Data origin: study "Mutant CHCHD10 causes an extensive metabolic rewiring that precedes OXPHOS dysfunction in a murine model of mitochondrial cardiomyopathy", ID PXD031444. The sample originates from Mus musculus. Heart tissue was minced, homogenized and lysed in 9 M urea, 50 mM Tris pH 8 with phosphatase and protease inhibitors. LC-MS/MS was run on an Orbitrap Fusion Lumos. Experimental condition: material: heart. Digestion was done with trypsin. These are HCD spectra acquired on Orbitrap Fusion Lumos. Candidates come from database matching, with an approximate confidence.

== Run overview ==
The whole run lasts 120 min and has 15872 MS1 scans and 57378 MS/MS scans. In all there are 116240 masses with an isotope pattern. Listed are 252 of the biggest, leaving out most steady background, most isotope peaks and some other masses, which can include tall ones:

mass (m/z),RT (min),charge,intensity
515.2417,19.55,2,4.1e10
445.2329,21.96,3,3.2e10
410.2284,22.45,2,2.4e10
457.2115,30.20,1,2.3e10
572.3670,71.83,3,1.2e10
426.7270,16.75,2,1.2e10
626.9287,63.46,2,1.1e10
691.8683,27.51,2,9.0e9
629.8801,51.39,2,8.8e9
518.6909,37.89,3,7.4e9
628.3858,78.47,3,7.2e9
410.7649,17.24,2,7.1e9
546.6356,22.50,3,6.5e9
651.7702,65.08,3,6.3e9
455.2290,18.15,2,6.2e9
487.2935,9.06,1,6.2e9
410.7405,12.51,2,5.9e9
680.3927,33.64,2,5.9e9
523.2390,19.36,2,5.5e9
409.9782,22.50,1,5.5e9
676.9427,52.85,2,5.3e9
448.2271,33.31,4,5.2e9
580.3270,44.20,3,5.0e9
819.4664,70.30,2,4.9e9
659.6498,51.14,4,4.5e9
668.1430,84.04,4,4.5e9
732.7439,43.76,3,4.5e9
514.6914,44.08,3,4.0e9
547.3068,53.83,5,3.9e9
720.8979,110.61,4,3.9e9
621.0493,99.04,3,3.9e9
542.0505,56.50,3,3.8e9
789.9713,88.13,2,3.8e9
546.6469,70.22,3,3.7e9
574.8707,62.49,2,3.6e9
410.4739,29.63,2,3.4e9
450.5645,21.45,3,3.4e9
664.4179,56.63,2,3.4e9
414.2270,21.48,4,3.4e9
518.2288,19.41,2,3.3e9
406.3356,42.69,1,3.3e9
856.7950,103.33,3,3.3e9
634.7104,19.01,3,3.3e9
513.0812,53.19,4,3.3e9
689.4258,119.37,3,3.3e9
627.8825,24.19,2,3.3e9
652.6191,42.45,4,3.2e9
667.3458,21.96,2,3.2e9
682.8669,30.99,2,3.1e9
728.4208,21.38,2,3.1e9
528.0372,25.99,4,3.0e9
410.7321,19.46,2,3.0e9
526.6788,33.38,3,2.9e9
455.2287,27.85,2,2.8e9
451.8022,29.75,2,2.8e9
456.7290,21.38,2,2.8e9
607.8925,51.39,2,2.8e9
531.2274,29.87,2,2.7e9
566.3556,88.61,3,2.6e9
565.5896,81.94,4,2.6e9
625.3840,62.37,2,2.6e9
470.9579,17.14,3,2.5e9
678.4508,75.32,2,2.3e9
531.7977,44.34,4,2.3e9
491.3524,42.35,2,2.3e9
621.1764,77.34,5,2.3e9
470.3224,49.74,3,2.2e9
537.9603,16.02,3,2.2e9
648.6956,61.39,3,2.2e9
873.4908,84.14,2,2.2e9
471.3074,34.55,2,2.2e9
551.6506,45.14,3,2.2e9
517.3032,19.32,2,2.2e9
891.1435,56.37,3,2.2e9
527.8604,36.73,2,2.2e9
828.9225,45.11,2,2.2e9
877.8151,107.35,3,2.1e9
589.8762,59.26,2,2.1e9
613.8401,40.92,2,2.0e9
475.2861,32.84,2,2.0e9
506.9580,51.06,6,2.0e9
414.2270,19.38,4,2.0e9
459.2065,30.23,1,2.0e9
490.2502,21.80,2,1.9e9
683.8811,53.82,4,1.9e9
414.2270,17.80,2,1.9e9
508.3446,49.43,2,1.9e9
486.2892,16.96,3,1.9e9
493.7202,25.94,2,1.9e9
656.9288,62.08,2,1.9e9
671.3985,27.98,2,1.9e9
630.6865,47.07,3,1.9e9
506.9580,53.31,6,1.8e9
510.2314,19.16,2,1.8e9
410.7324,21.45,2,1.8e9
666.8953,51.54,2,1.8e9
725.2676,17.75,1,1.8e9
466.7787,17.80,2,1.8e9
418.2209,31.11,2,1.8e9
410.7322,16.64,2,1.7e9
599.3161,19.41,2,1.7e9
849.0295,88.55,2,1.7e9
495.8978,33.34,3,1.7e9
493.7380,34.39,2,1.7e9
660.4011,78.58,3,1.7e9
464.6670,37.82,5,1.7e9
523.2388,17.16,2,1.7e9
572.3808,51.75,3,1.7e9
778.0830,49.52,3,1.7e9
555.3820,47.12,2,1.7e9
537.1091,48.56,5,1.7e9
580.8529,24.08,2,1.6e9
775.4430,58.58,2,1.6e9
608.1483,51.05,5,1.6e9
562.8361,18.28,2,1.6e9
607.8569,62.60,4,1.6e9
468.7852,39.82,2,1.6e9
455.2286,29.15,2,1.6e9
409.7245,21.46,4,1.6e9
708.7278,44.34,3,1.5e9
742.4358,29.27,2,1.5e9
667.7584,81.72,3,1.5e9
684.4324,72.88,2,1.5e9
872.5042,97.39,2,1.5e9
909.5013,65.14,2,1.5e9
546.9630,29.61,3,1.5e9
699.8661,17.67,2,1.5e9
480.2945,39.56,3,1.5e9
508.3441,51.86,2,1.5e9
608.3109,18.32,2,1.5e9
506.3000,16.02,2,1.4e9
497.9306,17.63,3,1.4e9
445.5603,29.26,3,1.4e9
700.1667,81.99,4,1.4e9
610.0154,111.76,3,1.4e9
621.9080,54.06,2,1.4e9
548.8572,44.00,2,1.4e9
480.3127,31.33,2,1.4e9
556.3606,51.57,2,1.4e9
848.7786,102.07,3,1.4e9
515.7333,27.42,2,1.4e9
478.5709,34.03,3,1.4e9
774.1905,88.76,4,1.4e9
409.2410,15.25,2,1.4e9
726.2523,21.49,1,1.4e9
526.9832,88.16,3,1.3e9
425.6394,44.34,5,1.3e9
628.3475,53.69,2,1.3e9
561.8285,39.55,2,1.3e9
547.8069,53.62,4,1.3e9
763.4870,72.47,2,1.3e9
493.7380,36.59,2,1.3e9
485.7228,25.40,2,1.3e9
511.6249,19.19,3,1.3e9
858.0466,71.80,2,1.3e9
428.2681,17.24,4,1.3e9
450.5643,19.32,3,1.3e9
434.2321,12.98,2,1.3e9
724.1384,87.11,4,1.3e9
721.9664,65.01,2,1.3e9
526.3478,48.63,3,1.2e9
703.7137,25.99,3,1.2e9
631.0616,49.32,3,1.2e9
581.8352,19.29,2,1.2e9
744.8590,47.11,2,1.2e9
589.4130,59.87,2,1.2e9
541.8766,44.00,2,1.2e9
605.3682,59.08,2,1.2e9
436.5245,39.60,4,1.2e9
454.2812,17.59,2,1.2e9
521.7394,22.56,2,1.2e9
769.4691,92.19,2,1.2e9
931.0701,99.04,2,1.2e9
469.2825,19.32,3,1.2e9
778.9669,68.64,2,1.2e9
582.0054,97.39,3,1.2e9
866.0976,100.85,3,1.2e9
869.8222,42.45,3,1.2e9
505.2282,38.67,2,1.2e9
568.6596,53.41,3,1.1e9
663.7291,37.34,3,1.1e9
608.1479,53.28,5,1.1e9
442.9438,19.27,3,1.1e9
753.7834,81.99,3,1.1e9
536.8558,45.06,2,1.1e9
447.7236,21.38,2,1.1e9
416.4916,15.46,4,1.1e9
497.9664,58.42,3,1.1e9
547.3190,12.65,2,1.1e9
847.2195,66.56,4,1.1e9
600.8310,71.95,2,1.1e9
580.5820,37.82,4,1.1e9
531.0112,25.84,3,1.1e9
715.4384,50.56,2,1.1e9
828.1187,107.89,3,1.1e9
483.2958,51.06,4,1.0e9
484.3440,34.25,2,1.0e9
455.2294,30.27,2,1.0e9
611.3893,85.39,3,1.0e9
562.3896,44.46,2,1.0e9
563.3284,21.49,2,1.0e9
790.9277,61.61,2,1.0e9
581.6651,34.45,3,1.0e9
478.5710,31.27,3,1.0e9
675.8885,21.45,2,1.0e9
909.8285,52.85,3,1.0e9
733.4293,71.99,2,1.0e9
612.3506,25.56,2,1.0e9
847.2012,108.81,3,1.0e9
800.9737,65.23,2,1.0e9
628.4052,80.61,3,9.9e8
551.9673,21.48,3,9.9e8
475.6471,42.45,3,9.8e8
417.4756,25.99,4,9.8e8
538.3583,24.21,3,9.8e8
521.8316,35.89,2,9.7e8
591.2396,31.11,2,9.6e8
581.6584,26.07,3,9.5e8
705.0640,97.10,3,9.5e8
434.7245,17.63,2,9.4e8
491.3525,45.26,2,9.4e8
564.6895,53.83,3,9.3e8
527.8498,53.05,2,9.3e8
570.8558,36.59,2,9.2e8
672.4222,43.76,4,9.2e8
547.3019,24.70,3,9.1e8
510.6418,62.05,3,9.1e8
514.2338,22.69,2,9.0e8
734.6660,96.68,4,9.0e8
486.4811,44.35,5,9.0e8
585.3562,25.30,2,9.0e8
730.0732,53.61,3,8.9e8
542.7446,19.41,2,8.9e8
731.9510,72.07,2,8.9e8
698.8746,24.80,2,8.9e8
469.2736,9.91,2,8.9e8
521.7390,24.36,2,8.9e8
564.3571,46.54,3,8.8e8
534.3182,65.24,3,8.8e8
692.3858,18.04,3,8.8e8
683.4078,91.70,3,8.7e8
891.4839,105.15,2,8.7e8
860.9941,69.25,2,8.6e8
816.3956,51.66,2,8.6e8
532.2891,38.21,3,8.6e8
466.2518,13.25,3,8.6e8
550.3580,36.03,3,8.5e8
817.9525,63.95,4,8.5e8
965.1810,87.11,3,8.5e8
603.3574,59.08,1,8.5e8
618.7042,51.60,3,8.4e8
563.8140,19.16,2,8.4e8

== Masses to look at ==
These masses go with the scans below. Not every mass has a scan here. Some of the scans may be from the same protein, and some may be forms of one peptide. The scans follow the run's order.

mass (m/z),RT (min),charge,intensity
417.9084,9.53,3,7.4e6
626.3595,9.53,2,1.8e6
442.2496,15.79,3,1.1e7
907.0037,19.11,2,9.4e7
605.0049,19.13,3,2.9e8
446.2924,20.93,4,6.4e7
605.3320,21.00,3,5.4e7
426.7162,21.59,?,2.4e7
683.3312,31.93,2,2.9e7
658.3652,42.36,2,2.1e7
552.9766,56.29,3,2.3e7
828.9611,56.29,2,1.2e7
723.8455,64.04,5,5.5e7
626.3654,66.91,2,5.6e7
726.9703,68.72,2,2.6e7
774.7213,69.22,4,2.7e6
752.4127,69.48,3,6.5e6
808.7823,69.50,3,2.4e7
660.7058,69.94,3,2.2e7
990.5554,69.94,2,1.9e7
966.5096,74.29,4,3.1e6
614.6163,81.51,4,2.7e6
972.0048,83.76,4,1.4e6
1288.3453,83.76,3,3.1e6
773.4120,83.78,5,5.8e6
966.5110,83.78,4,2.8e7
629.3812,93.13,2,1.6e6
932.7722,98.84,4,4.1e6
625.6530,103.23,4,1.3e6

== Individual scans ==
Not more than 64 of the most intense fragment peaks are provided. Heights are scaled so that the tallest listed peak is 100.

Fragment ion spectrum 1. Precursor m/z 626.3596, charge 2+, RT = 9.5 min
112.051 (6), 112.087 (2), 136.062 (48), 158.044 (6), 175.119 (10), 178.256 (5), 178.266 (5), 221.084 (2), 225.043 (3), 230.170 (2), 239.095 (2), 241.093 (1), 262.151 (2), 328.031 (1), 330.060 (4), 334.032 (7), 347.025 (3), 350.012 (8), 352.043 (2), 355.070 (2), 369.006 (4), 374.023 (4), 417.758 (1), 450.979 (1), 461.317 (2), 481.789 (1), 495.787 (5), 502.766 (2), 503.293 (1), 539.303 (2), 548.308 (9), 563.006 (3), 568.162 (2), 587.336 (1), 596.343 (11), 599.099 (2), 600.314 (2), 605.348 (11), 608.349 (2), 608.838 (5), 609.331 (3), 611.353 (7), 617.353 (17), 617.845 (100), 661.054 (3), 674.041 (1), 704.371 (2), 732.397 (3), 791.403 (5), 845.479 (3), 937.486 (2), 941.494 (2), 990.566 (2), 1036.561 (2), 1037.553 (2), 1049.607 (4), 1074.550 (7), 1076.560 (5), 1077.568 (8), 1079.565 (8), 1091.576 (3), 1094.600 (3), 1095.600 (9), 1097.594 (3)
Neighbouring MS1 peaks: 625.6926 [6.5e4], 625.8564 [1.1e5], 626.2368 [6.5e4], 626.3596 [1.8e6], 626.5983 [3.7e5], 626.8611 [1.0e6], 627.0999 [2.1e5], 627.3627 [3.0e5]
Interpretation: (+304.21)-RSSNLQSR, high
From: LIM domain-binding protein 3 (Ldb3, Q9JKS4)
Explained peaks: 112.087 is immonium R-NH3; 175.119 is y1; 262.151 is y2; 461.317 is b1; 495.787 is b6(2+); 503.293 is y4; 539.303 is b7(2+); 600.314 is y5-NH3; 617.353 is prec-H2O(2+); 617.845 is prec-NH3(2+); 704.371 is y6; 732.397 is b4-NH3; 791.403 is y7; 845.479 is b5-NH3; 990.566 is b6

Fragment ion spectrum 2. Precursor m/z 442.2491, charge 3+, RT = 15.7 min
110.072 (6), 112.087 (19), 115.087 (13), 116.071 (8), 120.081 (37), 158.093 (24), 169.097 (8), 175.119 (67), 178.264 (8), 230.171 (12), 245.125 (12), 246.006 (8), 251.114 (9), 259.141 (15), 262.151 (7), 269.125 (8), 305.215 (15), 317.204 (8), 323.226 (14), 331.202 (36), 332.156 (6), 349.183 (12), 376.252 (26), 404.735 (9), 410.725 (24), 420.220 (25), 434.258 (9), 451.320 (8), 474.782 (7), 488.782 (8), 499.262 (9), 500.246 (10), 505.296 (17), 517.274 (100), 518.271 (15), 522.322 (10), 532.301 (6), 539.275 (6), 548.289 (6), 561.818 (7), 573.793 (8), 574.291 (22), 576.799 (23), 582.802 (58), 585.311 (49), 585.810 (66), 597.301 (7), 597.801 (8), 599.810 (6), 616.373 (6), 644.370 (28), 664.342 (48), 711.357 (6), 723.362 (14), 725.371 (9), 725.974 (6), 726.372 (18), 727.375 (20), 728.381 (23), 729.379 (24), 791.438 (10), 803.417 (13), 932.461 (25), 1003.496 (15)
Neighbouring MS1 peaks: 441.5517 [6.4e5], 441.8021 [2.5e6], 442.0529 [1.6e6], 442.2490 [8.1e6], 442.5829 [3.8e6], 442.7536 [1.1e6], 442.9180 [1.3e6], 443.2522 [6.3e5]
Interpretation: (+304.21)-AERFPASSR, very high
From: LIM domain-binding protein 3 (Ldb3, Q9JKS4)
Explained peaks: 112.087 is immonium R-NH3; 120.081 is immonium F; 158.093 is y1-NH3; 169.097 is int(PA); 175.119 is y1; 245.125 is y2-NH3; 259.141 is y5(2+); 262.151 is y2; 305.215 is cleaved tag; 331.202 is b3(2+); 332.156 is y3-NH3; 349.183 is y3; 376.252 is b1; 404.735 is b4(2+); 410.725 is y7(2+); 420.220 is y4; 488.782 is b6(2+); 499.262 is y5-H2O; 500.246 is y5-NH3; 505.296 is b2; 517.274 is y5; 532.301 is b7(2+); 644.370 is b3-NH3; 664.342 is y6; 791.438 is b4-NH3; 803.417 is y7-NH3; 932.461 is y8-NH3

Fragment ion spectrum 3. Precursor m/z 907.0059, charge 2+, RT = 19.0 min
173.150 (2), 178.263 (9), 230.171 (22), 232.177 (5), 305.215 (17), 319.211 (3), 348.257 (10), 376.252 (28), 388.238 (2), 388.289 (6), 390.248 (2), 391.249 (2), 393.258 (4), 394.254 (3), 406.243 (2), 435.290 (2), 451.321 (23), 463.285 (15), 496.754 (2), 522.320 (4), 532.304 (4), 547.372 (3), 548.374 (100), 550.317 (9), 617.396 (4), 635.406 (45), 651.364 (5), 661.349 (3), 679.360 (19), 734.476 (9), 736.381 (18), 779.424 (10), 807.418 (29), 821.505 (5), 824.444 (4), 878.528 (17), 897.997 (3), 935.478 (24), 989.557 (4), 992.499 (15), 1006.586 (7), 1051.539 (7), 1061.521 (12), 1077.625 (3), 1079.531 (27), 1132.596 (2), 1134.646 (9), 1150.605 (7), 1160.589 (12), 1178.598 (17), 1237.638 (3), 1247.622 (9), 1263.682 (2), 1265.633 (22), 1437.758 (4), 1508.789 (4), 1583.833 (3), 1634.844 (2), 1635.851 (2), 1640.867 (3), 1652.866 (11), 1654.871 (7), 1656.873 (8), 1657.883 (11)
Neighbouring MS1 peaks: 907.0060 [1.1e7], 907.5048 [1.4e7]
Interpretation: (+304.21)-ASSEGAQGSVSPK(+304.21), very high
From: LIM domain-binding protein 3 (Ldb3, Q9JKS4)
Explained peaks: 305.215 is cleaved tag; 348.257 is a1; 376.252 is b1; 435.290 is a2; 451.321 is y1; 463.285 is b2; 522.320 is a3; 532.304 is b3-H2O; 548.374 is y2; 550.317 is b3; 617.396 is y3-H2O; 635.406 is y3; 651.364 is a4; 661.349 is b4-H2O; 679.360 is b4; 734.476 is y4; 736.381 is b5; 779.424 is a6; 807.418 is b6; 821.505 is y5; 878.528 is y6; 897.997 is prec-H2O(2+); 935.478 is b7; 989.557 is y7-NH3; 992.499 is b8; 1006.586 is y7; 1051.539 is a9; 1061.521 is b9-H2O; 1077.625 is y8; 1079.531 is b9; 1134.646 is y9; 1150.605 is a10; 1160.589 is b10-H2O; 1178.598 is b10; 1237.638 is a11; 1247.622 is b11-H2O; 1263.682 is y10; 1265.633 is b11; 1437.758 is y12

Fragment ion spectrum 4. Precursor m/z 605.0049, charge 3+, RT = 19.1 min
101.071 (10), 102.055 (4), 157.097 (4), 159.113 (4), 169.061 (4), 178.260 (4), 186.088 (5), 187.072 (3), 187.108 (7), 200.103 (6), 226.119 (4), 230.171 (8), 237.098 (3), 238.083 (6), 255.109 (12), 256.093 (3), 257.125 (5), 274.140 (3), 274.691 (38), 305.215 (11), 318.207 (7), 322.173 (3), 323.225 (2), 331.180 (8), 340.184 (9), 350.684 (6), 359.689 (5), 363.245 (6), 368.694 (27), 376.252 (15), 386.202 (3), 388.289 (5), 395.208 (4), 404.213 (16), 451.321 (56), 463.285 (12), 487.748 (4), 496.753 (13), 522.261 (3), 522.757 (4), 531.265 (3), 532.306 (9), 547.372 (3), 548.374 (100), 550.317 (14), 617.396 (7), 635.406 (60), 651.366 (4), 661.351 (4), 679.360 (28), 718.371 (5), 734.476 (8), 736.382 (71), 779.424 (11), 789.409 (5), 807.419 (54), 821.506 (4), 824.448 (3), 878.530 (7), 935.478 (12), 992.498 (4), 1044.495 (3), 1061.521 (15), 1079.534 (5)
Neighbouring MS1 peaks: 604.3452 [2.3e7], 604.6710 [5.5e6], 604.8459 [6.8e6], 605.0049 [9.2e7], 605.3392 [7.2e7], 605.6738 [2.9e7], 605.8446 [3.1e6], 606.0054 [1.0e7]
The same neutral mass as scan 3, in a different charge state and at about the same time. Shared peaks include scan 3's b8, b9, y1, y2, y3, y4, y5 and y6.
Interpretation: (+304.21)-ASSEGAQGSVSPK(+304.21), very high
From: LIM domain-binding protein 3 (Ldb3, Q9JKS4)
Explained peaks: 101.071 is immonium Q; 102.055 is immonium E; 159.113 is int(SV-CO); 169.061 is int(EG-H2O); 186.088 is int(QG); 187.072 is int(EG); 187.108 is int(SV); 200.103 is int(AQ); 257.125 is int(GAQ); 274.140 is int(SVS); 274.691 is y2(2+); 305.215 is cleaved tag; 318.207 is y3(2+); 376.252 is b1; 451.321 is y1; 463.285 is b2; 532.306 is b3-H2O; 548.374 is y2; 550.317 is b3; 617.396 is y3-H2O; 635.406 is y3; 651.366 is a4; 661.351 is b4-H2O; 679.360 is b4; 718.371 is b5-H2O; 734.476 is y4; 736.382 is b5; 779.424 is a6; 789.409 is b6-H2O; 807.419 is b6; 821.506 is y5; 878.530 is y6; 935.478 is b7; 992.498 is b8; 1061.521 is b9-H2O; 1079.534 is b9

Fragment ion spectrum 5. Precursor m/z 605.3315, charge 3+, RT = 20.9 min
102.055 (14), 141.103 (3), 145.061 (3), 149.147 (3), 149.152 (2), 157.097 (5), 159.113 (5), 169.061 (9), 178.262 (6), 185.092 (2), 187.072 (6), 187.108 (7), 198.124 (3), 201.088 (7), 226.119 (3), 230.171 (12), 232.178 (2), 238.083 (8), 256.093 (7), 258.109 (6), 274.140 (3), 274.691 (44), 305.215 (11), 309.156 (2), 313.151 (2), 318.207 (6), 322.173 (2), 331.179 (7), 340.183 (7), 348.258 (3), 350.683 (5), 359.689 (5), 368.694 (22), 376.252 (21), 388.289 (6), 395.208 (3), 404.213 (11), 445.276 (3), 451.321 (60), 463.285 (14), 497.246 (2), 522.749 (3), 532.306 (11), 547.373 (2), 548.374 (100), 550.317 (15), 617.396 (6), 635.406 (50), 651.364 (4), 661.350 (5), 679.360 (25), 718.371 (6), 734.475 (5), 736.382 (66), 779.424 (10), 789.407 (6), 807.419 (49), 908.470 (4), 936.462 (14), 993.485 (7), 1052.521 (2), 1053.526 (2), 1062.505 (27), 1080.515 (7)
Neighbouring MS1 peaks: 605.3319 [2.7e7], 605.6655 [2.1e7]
Relative to scan 3, this peptide measures about 0.98 Da heavier. Shared peaks include scan 3's b3, b4, b5, b6, y1, y2, y3 and y4. Shifted by that mass: scan 3's b7 to 936.462, b8 to 993.485, b9 to 1080.515.
Interpretation: (+304.21)-ASSEGAQ(+0.98)GSVSPK(+304.21), very high
From: LIM domain-binding protein 3 (Ldb3, Q9JKS4)
Explained peaks: 102.055 is immonium E; 145.061 is int(GS); 157.097 is int(SP-CO); 159.113 is int(SV-CO); 169.061 is int(EG-H2O); 185.092 is int(SP); 187.072 is int(EG); 187.108 is int(SV); 201.088 is int(AQ(+0.98)); 258.109 is int(EGA); 274.140 is int(SVS); 274.691 is y2(2+); 305.215 is cleaved tag; 318.207 is y3(2+); 348.258 is a1; 376.252 is b1; 445.276 is b2-H2O; 451.321 is y1; 463.285 is b2; 532.306 is b3-H2O; 548.374 is y2; 550.317 is b3; 617.396 is y3-H2O; 635.406 is y3; 651.364 is a4; 661.350 is b4-H2O; 679.360 is b4; 718.371 is b5-H2O; 734.475 is y4; 736.382 is b5; 779.424 is a6; 789.407 is b6-H2O; 807.419 is b6; 908.470 is a7; 936.462 is b7; 993.485 is b8; 1052.521 is a9; 1053.526 is a9+i; 1062.505 is b9-H2O; 1080.515 is b9

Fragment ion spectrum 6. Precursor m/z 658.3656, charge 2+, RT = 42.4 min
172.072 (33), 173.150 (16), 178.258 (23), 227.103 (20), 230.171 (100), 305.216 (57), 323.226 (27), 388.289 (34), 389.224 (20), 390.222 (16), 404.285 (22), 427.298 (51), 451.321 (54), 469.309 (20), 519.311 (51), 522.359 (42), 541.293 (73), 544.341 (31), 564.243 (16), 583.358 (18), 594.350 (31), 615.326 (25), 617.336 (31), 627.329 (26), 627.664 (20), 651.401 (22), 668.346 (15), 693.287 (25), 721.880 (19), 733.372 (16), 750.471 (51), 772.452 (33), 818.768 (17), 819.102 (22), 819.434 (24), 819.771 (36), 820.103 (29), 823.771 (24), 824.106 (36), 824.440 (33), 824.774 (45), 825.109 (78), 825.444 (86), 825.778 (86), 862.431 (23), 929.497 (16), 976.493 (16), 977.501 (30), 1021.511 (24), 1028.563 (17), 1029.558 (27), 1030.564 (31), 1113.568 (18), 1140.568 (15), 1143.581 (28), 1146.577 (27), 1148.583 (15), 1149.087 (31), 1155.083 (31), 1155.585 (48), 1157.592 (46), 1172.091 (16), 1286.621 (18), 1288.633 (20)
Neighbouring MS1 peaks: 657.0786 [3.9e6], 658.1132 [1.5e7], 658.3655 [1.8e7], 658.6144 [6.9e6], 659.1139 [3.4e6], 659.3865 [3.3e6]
Interpretation: no confident match

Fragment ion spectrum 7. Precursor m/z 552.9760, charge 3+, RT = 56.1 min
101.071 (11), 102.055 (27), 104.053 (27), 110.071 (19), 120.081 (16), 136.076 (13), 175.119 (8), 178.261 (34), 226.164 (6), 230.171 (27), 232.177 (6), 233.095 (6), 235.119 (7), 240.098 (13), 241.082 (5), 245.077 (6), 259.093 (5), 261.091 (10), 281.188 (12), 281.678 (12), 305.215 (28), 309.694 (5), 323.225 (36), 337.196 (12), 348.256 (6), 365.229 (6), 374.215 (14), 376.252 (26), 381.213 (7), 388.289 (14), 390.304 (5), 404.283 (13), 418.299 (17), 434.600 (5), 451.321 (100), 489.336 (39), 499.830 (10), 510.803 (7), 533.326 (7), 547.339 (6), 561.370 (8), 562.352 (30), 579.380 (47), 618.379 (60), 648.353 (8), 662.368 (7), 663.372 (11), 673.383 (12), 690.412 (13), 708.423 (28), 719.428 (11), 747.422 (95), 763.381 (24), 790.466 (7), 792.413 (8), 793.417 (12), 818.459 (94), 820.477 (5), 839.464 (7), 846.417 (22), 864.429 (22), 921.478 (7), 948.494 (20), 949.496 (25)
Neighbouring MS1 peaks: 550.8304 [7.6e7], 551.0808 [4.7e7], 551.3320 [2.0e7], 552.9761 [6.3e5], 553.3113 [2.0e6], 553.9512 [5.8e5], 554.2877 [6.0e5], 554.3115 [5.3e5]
Interpretation: (+304.21)-ALEEAMEQK(+304.21), very high
From: Myosin-9 (Myh9, Q8VDD5)
Explained peaks: 101.071 is immonium Q; 102.055 is immonium E; 104.053 is immonium M; 226.164 is y1(2+); 233.095 is int(ME-CO); 241.082 is int(EE-H2O); 259.093 is int(EE); 261.091 is int(ME); 281.678 is y2-NH3(2+); 305.215 is cleaved tag; 348.256 is a1; 376.252 is b1; 451.321 is y1; 489.336 is b2; 561.370 is y2-H2O; 562.352 is y2-NH3; 579.380 is y2; 618.379 is b3; 690.412 is y3-H2O; 708.423 is y3; 719.428 is a4; 747.422 is b4; 790.466 is a5; 818.459 is b5; 839.464 is y4; 949.496 is b6

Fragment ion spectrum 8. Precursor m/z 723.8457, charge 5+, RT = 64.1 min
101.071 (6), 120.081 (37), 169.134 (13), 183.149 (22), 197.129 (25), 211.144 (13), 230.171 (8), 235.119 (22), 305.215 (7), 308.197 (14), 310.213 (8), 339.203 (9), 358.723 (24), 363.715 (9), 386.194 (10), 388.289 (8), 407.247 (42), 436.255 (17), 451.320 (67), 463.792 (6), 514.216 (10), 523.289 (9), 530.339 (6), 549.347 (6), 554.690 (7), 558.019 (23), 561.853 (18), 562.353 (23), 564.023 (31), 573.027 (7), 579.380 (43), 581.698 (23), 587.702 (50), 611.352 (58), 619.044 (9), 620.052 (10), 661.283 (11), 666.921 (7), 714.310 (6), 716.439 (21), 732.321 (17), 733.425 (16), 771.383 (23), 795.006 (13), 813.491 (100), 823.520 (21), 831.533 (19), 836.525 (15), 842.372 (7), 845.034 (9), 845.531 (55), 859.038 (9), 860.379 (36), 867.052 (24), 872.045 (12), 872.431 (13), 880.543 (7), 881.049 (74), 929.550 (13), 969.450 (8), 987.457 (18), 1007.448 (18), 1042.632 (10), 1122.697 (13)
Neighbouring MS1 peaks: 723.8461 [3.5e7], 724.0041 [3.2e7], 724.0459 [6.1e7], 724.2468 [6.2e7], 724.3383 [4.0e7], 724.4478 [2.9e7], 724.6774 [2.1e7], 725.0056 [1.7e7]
Interpretation: (+304.21)-SK(+304.21)RPIPISTTAPPIQSPLPVIPHQK(+304.21), high
From: LIM domain-binding protein 3 (Ldb3, Q9JKS4)
Explained peaks: 101.071 is immonium Q; 169.134 is int(PV-CO); 183.149 is int(PI-CO); 197.129 is int(PV); 211.144 is int(PI); 235.119 is int(PH); 305.215 is cleaved tag; 308.197 is int(PIP); 310.213 is int(LPV); 339.203 is int(PIQ); 358.723 is y3(2+); 407.247 is y4(2+); 436.255 is int(PPIQ); 451.320 is y1; 463.792 is y5(2+); 523.289 is int(PPIQS); 530.339 is b9(3+); 561.853 is y7(2+); 562.353 is y2-NH3; 564.023 is b10(3+); 579.380 is y2; 587.702 is b11(3+); 619.044 is y14(3+); 620.052 is b12(3+); 666.921 is y9(2+); 716.439 is y3; 795.006 is b9(2+); 813.491 is y4; 836.525 is b10-H2O(2+); 845.531 is b10(2+); 872.045 is b11-H2O(2+); 881.049 is b11(2+); 1122.697 is y7

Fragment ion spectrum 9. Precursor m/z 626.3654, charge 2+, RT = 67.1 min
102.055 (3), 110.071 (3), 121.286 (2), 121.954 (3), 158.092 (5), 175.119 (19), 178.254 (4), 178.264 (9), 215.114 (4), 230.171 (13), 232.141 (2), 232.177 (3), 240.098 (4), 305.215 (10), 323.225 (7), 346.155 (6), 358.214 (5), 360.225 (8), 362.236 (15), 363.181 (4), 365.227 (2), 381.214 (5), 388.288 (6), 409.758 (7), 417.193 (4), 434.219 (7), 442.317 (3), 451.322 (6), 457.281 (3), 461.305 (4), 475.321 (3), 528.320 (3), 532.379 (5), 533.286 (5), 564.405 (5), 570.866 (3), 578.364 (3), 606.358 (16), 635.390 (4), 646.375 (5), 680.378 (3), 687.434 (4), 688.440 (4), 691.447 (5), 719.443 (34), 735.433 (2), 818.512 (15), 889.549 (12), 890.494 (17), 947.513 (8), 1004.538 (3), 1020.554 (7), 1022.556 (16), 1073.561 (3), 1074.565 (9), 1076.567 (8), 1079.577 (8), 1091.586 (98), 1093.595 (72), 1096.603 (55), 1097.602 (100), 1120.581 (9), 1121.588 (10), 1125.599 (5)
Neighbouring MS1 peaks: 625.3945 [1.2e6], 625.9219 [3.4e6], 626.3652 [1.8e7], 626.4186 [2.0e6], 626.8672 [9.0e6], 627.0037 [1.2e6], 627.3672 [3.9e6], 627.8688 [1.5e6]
Interpretation: (+304.21)-GPFLVAMGR, very high
From: LIM domain-binding protein 3 (Ldb3, Q9JKS4)
Explained peaks: 158.092 is y1-NH3; 175.119 is y1; 215.114 is y2-NH3; 232.141 is y2; 305.215 is cleaved tag; 346.155 is y3-NH3; 358.214 is int(PFL); 362.236 is b1; 363.181 is y3; 417.193 is y4-NH3; 434.219 is y4; 457.281 is int(PFLV); 528.320 is int(PFLVA); 533.286 is y5; 578.364 is a3; 606.358 is b3; 646.375 is y6; 691.447 is a4; 719.443 is b4; 818.512 is b5; 889.549 is b6; 890.494 is y8

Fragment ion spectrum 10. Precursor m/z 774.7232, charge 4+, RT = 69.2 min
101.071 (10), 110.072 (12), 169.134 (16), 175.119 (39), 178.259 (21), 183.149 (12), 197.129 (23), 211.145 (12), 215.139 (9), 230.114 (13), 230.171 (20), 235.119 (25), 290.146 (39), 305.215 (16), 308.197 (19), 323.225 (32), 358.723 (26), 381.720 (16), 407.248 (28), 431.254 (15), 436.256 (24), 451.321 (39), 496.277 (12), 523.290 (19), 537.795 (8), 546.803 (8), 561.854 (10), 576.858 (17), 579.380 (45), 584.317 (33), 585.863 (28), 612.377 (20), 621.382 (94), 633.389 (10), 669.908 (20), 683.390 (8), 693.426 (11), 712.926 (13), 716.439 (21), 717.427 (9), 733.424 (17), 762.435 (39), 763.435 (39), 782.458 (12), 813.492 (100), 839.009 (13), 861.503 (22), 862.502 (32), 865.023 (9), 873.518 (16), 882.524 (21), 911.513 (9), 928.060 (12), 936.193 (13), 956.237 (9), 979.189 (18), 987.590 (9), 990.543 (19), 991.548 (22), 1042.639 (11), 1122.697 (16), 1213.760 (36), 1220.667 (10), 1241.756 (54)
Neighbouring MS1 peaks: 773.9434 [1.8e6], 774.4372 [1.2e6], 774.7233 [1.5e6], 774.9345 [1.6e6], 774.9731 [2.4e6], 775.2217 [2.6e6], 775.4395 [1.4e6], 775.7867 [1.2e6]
Relative to scan 8, the neutral mass is about 519.33 Da lighter. Shared peaks include scan 8's y1, y2, y3, y3(2+), y4, y4(2+), y7 and y7(2+). Moved by the same mass, divided by the ion's charge: that scan's b10(2+) to 585.863 (b8(2+) here), b11(2+) to 621.382 (b9(2+) here).
Interpretation: (+304.21)-RPIPISTTAPPIQSPLPVIPHQK(+304.21), high
From: LIM domain-binding protein 3 (Ldb3, Q9JKS4)
Explained peaks: 101.071 is immonium Q; 110.072 is immonium H; 169.134 is int(PV-CO); 183.149 is int(PI-CO); 197.129 is int(PV); 211.145 is int(PI); 235.119 is int(PH); 305.215 is cleaved tag; 308.197 is int(PIP); 358.723 is y3(2+); 407.248 is y4(2+); 436.256 is int(PPIQ); 451.321 is y1; 523.290 is int(PPIQS); 561.854 is y7(2+); 576.858 is b8-H2O(2+); 579.380 is y2; 585.863 is b8(2+); 612.377 is b9-H2O(2+); 621.382 is b9(2+); 669.908 is b10(2+); 716.439 is y3; 813.492 is y4; 839.009 is b13(2+); 873.518 is b14-H2O(2+); 882.524 is b14(2+); 928.060 is y14(2+); 987.590 is b16(2+); 1122.697 is y7; 1213.760 is a9; 1241.756 is b9

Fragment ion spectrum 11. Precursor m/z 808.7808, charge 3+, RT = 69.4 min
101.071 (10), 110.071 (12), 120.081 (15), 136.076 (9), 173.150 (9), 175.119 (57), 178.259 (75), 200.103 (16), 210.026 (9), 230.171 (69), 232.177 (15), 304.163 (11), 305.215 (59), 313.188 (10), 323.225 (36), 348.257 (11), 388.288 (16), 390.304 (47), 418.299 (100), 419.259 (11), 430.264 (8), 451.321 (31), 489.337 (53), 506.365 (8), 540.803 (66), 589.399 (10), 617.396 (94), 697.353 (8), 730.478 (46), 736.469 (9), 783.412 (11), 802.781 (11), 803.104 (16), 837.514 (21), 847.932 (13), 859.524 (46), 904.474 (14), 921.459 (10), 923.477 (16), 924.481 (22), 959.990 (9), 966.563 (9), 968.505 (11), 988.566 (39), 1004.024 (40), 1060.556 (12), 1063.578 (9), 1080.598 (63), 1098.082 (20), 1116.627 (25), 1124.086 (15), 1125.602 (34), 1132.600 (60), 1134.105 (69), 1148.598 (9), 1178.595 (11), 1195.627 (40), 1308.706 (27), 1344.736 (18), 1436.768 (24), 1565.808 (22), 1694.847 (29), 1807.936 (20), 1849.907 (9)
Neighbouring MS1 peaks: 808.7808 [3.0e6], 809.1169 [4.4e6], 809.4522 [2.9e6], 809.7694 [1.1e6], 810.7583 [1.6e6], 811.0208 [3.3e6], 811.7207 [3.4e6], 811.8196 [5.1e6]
Interpretation: (+304.21)-IAQLEEQLDNETK(+304.21)ER, very high
From: Myosin-9 (Myh9, Q8VDD5)
Explained peaks: 101.071 is immonium Q; 175.119 is y1; 200.103 is int(AQ); 304.163 is y2; 305.215 is cleaved tag; 313.188 is int(AQL); 390.304 is a1; 418.299 is b1; 419.259 is y4(2+); 489.337 is b2; 540.803 is y6(2+); 589.399 is a3; 617.396 is b3; 730.478 is b4; 736.469 is y3; 783.412 is y10(2+); 802.781 is prec-H2O(3+); 803.104 is prec-NH3(3+); 837.514 is y4; 847.932 is y11(2+); 859.524 is b5; 904.474 is y12(2+); 959.990 is y13-NH3(2+); 966.563 is y5; 968.505 is y13(2+); 988.566 is b6; 1004.024 is y14(2+); 1063.578 is y6-NH3; 1080.598 is y6; 1116.627 is b7; 1125.602 is b14(2+); 1178.595 is y7-NH3; 1195.627 is y7; 1308.706 is y8; 1344.736 is b9; 1436.768 is y9; 1565.808 is y10; 1694.847 is y11; 1807.936 is y12

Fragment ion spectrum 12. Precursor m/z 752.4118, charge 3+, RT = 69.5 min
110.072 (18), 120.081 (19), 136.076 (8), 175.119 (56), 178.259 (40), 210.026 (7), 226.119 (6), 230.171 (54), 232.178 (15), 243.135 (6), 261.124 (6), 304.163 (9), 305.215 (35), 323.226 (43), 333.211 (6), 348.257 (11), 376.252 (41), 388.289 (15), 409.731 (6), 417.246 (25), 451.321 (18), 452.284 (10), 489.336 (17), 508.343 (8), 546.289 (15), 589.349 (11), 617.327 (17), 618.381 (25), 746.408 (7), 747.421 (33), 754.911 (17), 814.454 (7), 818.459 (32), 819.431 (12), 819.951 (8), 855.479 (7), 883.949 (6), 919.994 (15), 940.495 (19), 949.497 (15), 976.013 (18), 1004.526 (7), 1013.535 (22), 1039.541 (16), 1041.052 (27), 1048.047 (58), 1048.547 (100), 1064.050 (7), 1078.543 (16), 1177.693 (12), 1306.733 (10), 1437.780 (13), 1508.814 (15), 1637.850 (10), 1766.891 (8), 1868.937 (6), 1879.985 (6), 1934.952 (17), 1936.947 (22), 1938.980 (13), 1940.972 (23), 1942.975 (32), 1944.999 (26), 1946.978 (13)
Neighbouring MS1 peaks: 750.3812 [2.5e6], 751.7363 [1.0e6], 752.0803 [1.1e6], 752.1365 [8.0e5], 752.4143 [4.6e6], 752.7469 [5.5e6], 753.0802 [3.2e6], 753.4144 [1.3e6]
Compared with scan 7, the neutral mass is about 598.31 Da heavier. Shared peaks include scan 7's b1, b2, b3, b4, b5 and b6. Shifted by that mass: that scan's y2 to 1177.693 (y7 here), y3 to 1306.733 (y8 here), y4 to 1437.780 (y9 here).
Interpretation: (+304.21)-ALEEAMEQK(+304.21)AELER, very high
From: Myosin-9 (Myh9, Q8VDD5)
Explained peaks: 175.119 is y1; 243.135 is int(LE); 304.163 is y2; 305.215 is cleaved tag; 348.257 is a1; 376.252 is b1; 417.246 is y3; 489.336 is b2; 546.289 is y4; 589.349 is y7(2+); 617.327 is y5; 618.381 is b3; 746.408 is prec-H2O(3+); 747.421 is b4; 754.911 is y10(2+); 818.459 is b5; 819.431 is y11(2+); 819.951 is b9(2+); 855.479 is b10(2+); 883.949 is y12(2+); 919.994 is b11(2+); 940.495 is y13(2+); 949.497 is b6; 1041.052 is b13(2+); 1078.543 is b7; 1177.693 is y7; 1306.733 is y8; 1437.780 is y9; 1508.814 is y10; 1637.850 is y11; 1766.891 is y12; 1879.985 is y13

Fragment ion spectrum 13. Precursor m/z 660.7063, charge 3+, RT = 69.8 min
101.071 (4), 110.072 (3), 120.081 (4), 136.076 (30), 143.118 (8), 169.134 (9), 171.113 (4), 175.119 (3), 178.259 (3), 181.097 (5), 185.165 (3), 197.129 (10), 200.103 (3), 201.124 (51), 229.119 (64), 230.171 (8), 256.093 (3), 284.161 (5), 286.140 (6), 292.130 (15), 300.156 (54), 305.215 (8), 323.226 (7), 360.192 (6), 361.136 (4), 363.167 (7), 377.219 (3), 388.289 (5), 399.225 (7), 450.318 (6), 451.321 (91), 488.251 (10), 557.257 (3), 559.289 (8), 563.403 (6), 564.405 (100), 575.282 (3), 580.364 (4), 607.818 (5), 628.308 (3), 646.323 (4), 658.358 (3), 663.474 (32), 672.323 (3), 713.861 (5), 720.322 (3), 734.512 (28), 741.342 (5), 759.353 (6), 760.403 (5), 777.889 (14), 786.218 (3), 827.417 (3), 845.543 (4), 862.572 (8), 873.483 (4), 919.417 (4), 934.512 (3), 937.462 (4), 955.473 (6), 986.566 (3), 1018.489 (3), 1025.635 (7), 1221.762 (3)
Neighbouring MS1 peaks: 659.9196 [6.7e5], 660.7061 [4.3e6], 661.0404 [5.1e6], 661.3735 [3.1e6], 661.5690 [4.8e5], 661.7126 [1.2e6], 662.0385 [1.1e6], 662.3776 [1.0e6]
Interpretation: DLAVDSASPVYQAVIK(+304.21), very high
From: LIM domain-binding protein 3 (Ldb3, Q9JKS4)
Explained peaks: 101.071 is immonium Q; 136.076 is immonium Y; 143.118 is int(AV-CO); 169.134 is int(PV-CO); 171.113 is int(AV); 197.129 is int(PV); 200.103 is int(QA); 201.124 is a2; 229.119 is b2; 284.161 is int(SPV); 286.140 is int(AVD); 292.130 is int(YQ); 300.156 is b3; 305.215 is cleaved tag; 360.192 is int(PVY); 361.136 is int(DSAS); 363.167 is int(YQA); 399.225 is b4; 451.321 is y1; 488.251 is int(PVYQ); 559.289 is int(PVYQA); 564.405 is y2; 658.358 is int(PVYQAV); 663.474 is y3; 672.323 is b7; 734.512 is y4; 741.342 is b8-H2O; 759.353 is b8; 845.543 is y5-NH3; 862.572 is y5; 937.462 is b10-H2O; 955.473 is b10; 1025.635 is y6; 1221.762 is y8

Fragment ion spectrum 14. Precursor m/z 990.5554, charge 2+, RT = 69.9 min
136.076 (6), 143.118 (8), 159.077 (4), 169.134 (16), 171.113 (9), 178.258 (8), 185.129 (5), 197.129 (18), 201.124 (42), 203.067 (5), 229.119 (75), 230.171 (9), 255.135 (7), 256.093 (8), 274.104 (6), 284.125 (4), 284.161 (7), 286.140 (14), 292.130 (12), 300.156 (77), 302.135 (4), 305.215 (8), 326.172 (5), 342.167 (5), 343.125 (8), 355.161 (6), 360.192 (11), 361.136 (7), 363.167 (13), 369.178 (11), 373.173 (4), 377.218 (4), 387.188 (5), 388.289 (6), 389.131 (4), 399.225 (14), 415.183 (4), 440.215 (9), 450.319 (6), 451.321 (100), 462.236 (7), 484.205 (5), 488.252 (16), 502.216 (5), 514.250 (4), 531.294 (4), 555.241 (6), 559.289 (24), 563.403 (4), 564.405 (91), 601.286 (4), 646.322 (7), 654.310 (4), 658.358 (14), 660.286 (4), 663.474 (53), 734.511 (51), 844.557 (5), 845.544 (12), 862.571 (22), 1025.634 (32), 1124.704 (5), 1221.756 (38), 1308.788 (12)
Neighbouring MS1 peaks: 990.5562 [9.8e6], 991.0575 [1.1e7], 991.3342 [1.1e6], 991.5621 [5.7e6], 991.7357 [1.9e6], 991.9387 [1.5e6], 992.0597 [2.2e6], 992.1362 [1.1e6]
The same neutral mass as scan 13, at another charge and at about the same time. The peaks in common include that scan's b4, y1, y2, y3, y4, y5, y6 and y8.
Interpretation: DLAVDSASPVYQAVIK(+304.21), very high
From: LIM domain-binding protein 3 (Ldb3, Q9JKS4)
Explained peaks: 136.076 is immonium Y; 143.118 is int(AV-CO); 159.077 is int(SA); 169.134 is int(PV-CO); 171.113 is int(AV); 185.129 is int(LA); 197.129 is int(PV); 201.124 is a2; 203.067 is int(DS); 229.119 is b2; 256.093 is int(DSA-H2O); 274.104 is int(DSA); 284.125 is int(VDS-H2O); 284.161 is int(SPV); 286.140 is int(AVD); 292.130 is int(YQ); 300.156 is b3; 302.135 is int(VDS); 305.215 is cleaved tag; 360.192 is int(PVY); 361.136 is int(DSAS); 363.167 is int(YQA); 373.173 is int(AVDS); 399.225 is b4; 451.321 is y1; 462.236 is int(VYQA); 488.252 is int(PVYQ); 514.250 is b5; 559.289 is int(PVYQA); 564.405 is y2; 601.286 is b6; 654.310 is b7-H2O; 658.358 is int(PVYQAV); 663.474 is y3; 734.511 is y4; 845.544 is y5-NH3; 862.571 is y5; 1025.634 is y6; 1124.704 is y7; 1221.756 is y8; 1308.788 is y9

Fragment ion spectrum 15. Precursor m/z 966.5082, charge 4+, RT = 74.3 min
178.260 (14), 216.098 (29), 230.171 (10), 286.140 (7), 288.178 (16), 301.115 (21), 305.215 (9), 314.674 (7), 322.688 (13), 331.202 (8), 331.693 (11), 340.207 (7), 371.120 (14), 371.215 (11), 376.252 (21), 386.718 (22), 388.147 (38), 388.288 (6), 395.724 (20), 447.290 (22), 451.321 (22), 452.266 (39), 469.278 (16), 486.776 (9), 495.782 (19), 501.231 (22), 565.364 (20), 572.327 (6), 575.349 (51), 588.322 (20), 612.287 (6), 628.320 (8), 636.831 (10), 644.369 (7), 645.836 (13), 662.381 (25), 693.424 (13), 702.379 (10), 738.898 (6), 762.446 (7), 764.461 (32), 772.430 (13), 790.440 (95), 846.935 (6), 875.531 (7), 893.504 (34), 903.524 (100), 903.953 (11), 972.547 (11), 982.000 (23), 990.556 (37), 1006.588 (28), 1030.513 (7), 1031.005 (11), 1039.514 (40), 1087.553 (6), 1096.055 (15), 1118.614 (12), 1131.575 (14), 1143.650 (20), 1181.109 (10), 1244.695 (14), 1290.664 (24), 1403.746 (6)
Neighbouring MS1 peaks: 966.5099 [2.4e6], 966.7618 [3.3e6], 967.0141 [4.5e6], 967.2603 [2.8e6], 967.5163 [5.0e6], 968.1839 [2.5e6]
Interpretation: (+304.21)-AAQSQLSQGDLVVAIDGVNTDTMTHLEAQNK(+304.21), very high
From: LIM domain-binding protein 3 (Ldb3, Q9JKS4)
Explained peaks: 216.098 is int(QS); 286.140 is int(GDL); 301.115 is int(QGD); 305.215 is cleaved tag; 376.252 is b1; 388.147 is int(SQGD); 447.290 is b2; 451.321 is y1; 565.364 is y2; 572.327 is y7(2+); 575.349 is b3; 644.369 is b4-H2O; 662.381 is b4; 693.424 is y3; 738.898 is y10(2+); 762.446 is a5; 764.461 is y4; 772.430 is b5-H2O; 790.440 is b5; 846.935 is y12(2+); 875.531 is a6; 893.504 is y5; 903.524 is b6; 903.953 is y13(2+); 972.547 is b7-H2O; 982.000 is y15(2+); 990.556 is b7; 1006.588 is y6; 1030.513 is y16-H2O(2+); 1031.005 is y16-NH3(2+); 1039.514 is y16(2+); 1096.055 is y17(2+); 1118.614 is b8; 1131.575 is y18(2+); 1143.650 is y7; 1181.109 is y19(2+); 1244.695 is y8; 1290.664 is b10; 1403.746 is b11

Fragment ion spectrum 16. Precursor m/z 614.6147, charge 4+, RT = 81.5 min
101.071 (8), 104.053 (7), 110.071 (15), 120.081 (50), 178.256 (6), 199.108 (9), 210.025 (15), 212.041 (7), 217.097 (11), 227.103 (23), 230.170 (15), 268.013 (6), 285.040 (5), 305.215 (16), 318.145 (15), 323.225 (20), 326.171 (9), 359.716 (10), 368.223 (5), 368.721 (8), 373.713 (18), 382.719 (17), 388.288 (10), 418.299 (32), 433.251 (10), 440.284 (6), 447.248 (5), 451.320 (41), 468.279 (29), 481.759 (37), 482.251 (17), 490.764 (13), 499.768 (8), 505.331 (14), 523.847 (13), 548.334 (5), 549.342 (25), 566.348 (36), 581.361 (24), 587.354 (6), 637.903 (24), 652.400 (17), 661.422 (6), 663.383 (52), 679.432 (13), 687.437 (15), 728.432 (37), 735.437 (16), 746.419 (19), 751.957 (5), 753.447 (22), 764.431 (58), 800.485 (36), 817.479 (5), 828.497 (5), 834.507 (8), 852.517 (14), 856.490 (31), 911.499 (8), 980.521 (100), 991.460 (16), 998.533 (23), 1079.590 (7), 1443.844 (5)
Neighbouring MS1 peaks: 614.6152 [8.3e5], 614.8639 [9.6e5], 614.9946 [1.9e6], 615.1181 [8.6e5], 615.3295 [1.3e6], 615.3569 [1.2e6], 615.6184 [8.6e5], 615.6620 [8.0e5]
Interpretation: (+304.21)-YFLQPEVLDK(+304.21)YK(+304.21), very high
From: Neutral cholesterol ester hydrolase 1 (Nceh1, Q8BLF1)
Explained peaks: 101.071 is immonium Q; 120.081 is immonium F; 305.215 is cleaved tag; 326.171 is int(PEV); 440.284 is a1; 451.320 is y1; 468.279 is b1; 523.847 is y3(2+); 581.361 is y4(2+); 587.354 is a2; 637.903 is y5(2+); 661.422 is int(LDK(+304.21)); 687.437 is y6(2+); 728.432 is b3; 751.957 is y7(2+); 800.485 is y8(2+); 828.497 is a4; 856.490 is b4

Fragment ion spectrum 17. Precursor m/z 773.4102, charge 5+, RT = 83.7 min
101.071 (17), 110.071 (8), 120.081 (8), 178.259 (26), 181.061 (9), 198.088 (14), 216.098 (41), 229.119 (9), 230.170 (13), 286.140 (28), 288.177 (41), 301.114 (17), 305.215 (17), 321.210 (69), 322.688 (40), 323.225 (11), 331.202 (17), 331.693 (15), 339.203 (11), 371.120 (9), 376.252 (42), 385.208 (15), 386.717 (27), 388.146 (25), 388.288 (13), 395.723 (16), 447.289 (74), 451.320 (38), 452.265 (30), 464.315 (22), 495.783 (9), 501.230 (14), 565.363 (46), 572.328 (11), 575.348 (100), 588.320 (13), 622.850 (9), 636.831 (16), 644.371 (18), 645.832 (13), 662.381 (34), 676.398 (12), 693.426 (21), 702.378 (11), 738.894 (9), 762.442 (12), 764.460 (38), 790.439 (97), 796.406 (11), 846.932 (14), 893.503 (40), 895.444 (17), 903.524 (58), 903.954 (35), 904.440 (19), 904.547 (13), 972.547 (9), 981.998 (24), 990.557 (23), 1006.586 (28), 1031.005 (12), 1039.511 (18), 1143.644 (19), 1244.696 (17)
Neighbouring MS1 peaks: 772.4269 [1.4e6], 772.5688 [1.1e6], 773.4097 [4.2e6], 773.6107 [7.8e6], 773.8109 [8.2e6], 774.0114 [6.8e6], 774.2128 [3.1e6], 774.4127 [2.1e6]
The same neutral mass as scan 15, at another charge, but 9 min later. Recurring here: that scan's y7, y7(2+), y8, y10(2+), y12(2+), y13(2+), y15(2+) and y16(2+).
Interpretation: (+304.21)-AAQSQLSQGDLVVAIDGVNTDTMTHLEAQNK(+304.21), very high
From: LIM domain-binding protein 3 (Ldb3, Q9JKS4)
Explained peaks: 101.071 is immonium Q; 110.071 is immonium H; 198.088 is int(QS-H2O); 216.098 is int(QS); 229.119 is int(DL); 286.140 is int(GDL); 301.114 is int(QGD); 305.215 is cleaved tag; 376.252 is b1; 385.208 is int(GDLV); 388.146 is int(SQGD); 447.289 is b2; 451.320 is y1; 565.363 is y2; 572.328 is y7(2+); 575.348 is b3; 622.850 is y8(2+); 644.371 is b4-H2O; 662.381 is b4; 676.398 is y3-NH3; 693.426 is y3; 738.894 is y10(2+); 762.442 is a5; 764.460 is y4; 790.439 is b5; 796.406 is y11(2+); 846.932 is y12(2+); 893.503 is y5; 895.444 is y13-NH3(2+); 903.524 is b6; 903.954 is y13(2+); 972.547 is b7-H2O; 981.998 is y15(2+); 990.557 is b7; 1006.586 is y6; 1031.005 is y16-NH3(2+); 1039.511 is y16(2+); 1143.644 is y7; 1244.696 is y8

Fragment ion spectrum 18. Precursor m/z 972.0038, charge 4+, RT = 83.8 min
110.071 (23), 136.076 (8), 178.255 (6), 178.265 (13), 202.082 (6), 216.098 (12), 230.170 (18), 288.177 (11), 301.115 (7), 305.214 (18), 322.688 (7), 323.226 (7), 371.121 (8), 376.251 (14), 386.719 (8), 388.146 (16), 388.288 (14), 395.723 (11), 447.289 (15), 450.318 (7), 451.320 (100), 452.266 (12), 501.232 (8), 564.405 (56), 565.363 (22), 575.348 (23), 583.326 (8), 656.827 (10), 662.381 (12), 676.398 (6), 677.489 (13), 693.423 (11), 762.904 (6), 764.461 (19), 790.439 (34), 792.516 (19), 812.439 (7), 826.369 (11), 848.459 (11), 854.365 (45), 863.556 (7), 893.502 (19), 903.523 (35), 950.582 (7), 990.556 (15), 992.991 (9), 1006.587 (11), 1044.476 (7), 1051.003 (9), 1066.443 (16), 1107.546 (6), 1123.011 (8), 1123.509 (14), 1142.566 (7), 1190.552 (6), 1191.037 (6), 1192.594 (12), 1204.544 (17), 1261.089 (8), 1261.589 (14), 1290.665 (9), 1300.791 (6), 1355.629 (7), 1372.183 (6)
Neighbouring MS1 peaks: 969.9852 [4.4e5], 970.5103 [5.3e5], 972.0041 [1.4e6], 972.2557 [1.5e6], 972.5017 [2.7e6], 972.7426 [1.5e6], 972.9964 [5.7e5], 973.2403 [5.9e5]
Interpretation: unknown

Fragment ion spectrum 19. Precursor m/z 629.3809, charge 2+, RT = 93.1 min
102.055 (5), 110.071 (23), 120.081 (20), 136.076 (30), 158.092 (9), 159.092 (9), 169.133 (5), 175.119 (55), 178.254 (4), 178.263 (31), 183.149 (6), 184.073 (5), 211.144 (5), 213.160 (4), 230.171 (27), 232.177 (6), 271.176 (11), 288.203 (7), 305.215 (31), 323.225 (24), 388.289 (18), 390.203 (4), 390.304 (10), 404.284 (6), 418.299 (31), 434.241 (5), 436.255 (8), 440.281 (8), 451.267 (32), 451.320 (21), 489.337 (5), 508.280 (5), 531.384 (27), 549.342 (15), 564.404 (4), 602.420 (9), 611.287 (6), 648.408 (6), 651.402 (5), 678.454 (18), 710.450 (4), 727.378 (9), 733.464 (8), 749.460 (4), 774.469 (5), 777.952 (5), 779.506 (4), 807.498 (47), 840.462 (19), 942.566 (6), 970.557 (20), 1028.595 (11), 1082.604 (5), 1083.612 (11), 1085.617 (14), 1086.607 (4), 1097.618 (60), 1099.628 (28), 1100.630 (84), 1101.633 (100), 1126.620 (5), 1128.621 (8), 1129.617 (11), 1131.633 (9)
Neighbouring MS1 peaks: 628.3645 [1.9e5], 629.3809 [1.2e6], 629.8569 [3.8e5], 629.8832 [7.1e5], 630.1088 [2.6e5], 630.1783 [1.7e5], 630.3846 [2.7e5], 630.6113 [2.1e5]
Interpretation: (+304.21)-LLFEYLR, very high
From: Histidine--tRNA ligase, mitochondrial (Hars2, Q99KK9)
Explained peaks: 102.055 is immonium E; 120.081 is immonium F; 136.076 is immonium Y; 158.092 is y1-NH3; 175.119 is y1; 271.176 is y2-NH3; 288.203 is y2; 305.215 is cleaved tag; 390.203 is int(LFE); 390.304 is a1; 418.299 is b1; 434.241 is y3-NH3; 451.267 is y3; 531.384 is b2; 678.454 is b3; 727.378 is y5; 807.498 is b4; 840.462 is y6; 942.566 is a5; 970.557 is b5

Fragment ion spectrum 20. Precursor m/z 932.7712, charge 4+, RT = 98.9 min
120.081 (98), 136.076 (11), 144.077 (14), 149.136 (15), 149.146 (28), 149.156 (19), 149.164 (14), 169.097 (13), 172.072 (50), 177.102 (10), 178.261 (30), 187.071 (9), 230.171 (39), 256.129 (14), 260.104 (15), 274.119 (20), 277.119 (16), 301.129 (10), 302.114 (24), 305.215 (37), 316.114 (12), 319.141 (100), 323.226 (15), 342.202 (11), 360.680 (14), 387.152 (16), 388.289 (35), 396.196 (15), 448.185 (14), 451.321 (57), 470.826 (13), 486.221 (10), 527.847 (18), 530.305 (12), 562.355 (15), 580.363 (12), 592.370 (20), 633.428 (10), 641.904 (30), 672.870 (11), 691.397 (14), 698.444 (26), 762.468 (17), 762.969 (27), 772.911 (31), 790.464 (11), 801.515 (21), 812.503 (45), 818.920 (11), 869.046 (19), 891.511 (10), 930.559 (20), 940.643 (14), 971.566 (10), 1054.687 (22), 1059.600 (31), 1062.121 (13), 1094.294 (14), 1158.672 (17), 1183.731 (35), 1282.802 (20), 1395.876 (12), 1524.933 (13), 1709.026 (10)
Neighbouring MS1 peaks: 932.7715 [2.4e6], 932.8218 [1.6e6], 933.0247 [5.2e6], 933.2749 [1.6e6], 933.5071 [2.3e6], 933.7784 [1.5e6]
Interpretation: NGFEPASLK(+304.21)EEVGEEAIVELVENGK(+304.21)K(+304.21), very high
From: Myosin-9 (Myh9, Q8VDD5)
Explained peaks: 120.081 is immonium F; 144.077 is a2; 169.097 is int(PA); 172.072 is b2; 187.071 is int(GE); 256.129 is int(PAS); 277.119 is int(FE); 301.129 is b3-H2O; 302.114 is b3-NH3; 305.215 is cleaved tag; 316.114 is int(GEE); 319.141 is b3; 342.202 is int(IVE); 387.152 is int(GEEA); 448.185 is b4; 451.321 is y1; 470.826 is y3(2+); 527.847 is y4(2+); 562.355 is int(K(+304.21)E); 592.370 is y5(2+); 633.428 is int(SLK(+304.21)); 641.904 is y6(2+); 691.397 is int(K(+304.21)EE); 698.444 is y7(2+); 762.468 is int(SLK(+304.21)E); 762.969 is y8(2+); 790.464 is int(K(+304.21)EEV); 801.515 is int(PASLK(+304.21)); 812.503 is y9(2+); 869.046 is y10(2+); 930.559 is int(PASLK(+304.21)E); 940.643 is y3; 971.566 is y18(3+); 1054.687 is y4; 1062.121 is y14(2+); 1094.294 is y22(3+); 1183.731 is y5; 1282.802 is y6; 1395.876 is y7; 1524.933 is y8

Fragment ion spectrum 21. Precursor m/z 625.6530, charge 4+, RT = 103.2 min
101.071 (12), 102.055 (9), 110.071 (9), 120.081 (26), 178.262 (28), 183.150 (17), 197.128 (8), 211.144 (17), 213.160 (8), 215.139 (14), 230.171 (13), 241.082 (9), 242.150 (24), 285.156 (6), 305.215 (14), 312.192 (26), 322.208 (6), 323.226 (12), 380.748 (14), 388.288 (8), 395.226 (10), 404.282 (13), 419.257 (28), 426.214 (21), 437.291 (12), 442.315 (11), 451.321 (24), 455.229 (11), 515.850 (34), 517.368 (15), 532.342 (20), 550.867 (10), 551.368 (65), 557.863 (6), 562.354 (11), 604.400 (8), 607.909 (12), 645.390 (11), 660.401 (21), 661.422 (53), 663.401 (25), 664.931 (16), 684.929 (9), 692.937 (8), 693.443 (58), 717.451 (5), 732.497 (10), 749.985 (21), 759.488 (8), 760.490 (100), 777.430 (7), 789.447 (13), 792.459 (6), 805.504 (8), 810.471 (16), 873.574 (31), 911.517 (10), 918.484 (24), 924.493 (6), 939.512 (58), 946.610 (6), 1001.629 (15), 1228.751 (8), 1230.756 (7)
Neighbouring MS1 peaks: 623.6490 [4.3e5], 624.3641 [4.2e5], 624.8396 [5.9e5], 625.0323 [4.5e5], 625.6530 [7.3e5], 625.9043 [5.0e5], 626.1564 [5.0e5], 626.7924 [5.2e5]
Interpretation: (+304.21)-VISGVLQLGNIAFK(+304.21)K(+304.21), very high
From: Myosin-9 (Myh9, Q8VDD5)
Explained peaks: 101.071 is immonium Q; 120.081 is immonium F; 213.160 is int(VL); 242.150 is int(LQ); 285.156 is int(LGN); 305.215 is cleaved tag; 404.282 is b1; 442.315 is y2(2+); 451.321 is y1; 515.850 is y3(2+); 517.368 is b2; 551.368 is y4(2+); 604.400 is b3; 607.909 is y5(2+); 661.422 is b4; 664.931 is y6(2+); 684.929 is y7-NH3(2+); 693.443 is y7(2+); 732.497 is a5; 749.985 is y8(2+); 760.490 is b5; 805.504 is y9-NH3(2+); 873.574 is b6; 1001.629 is b7

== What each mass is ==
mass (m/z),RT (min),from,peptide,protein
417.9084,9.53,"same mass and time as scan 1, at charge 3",(+304.21)-RSSNLQSR,Ldb3
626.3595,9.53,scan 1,(+304.21)-RSSNLQSR,Ldb3
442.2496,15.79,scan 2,(+304.21)-AERFPASSR,Ldb3
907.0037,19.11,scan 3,(+304.21)-ASSEGAQGSVSPK(+304.21),Ldb3
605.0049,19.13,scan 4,(+304.21)-ASSEGAQGSVSPK(+304.21),Ldb3
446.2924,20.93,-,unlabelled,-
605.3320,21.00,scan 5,(+304.21)-ASSEGAQ(+0.98)GSVSPK(+304.21),Ldb3
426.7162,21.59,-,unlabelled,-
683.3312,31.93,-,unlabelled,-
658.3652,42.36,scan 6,unlabelled,-
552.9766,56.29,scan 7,(+304.21)-ALEEAMEQK(+304.21),Myh9
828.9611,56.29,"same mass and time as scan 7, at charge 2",(+304.21)-ALEEAMEQK(+304.21),Myh9
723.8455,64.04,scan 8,(+304.21)-SK(+304.21)RPIPISTTAPPIQSPLPVIPHQK(+304.21),Ldb3
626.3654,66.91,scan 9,(+304.21)-GPFLVAMGR,Ldb3
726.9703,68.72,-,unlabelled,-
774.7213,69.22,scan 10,(+304.21)-RPIPISTTAPPIQSPLPVIPHQK(+304.21),Ldb3
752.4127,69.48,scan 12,(+304.21)-ALEEAMEQK(+304.21)AELER,Myh9
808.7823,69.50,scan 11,(+304.21)-IAQLEEQLDNETK(+304.21)ER,Myh9
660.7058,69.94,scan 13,DLAVDSASPVYQAVIK(+304.21),Ldb3
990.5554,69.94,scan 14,DLAVDSASPVYQAVIK(+304.21),Ldb3
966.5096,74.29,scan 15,(+304.21)-AAQSQLSQGDLVVAIDGVNTDTMTHLEAQNK(+304.21),Ldb3
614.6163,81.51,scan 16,(+304.21)-YFLQPEVLDK(+304.21)YK(+304.21),Nceh1
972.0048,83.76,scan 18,unlabelled,-
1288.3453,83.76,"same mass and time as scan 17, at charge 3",(+304.21)-AAQSQLSQGDLVVAIDGVNTDTMTHLEAQNK(+304.21),Ldb3
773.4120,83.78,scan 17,(+304.21)-AAQSQLSQGDLVVAIDGVNTDTMTHLEAQNK(+304.21),Ldb3
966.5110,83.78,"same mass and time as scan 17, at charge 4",(+304.21)-AAQSQLSQGDLVVAIDGVNTDTMTHLEAQNK(+304.21),Ldb3
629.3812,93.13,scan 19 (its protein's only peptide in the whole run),(+304.21)-LLFEYLR,Hars2 (rests on one peptide)
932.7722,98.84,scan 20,NGFEPASLK(+304.21)EEVGEEAIVELVENGK(+304.21)K(+304.21),Myh9
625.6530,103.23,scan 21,(+304.21)-VISGVLQLGNIAFK(+304.21)K(+304.21),Myh9

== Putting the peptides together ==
- Scans 1, 2, 3, 4, 5, 8, 9, 10, 13, 14, 15 and 17: 8 peptides of LIM domain-binding protein 3 (Ldb3, Q9JKS4). These scans cover residues 38-68, 83-107, 169-181, 233-248, 263-270, 535-543 and 556-564 of its 723 residues.
- Scans 7, 11, 12, 20 and 21: 5 peptides of Myosin-9 (Myh9, Q8VDD5). These scans cover residues 39-64, 342-356, 1484-1497 and 1816-1830 of its 1960 residues.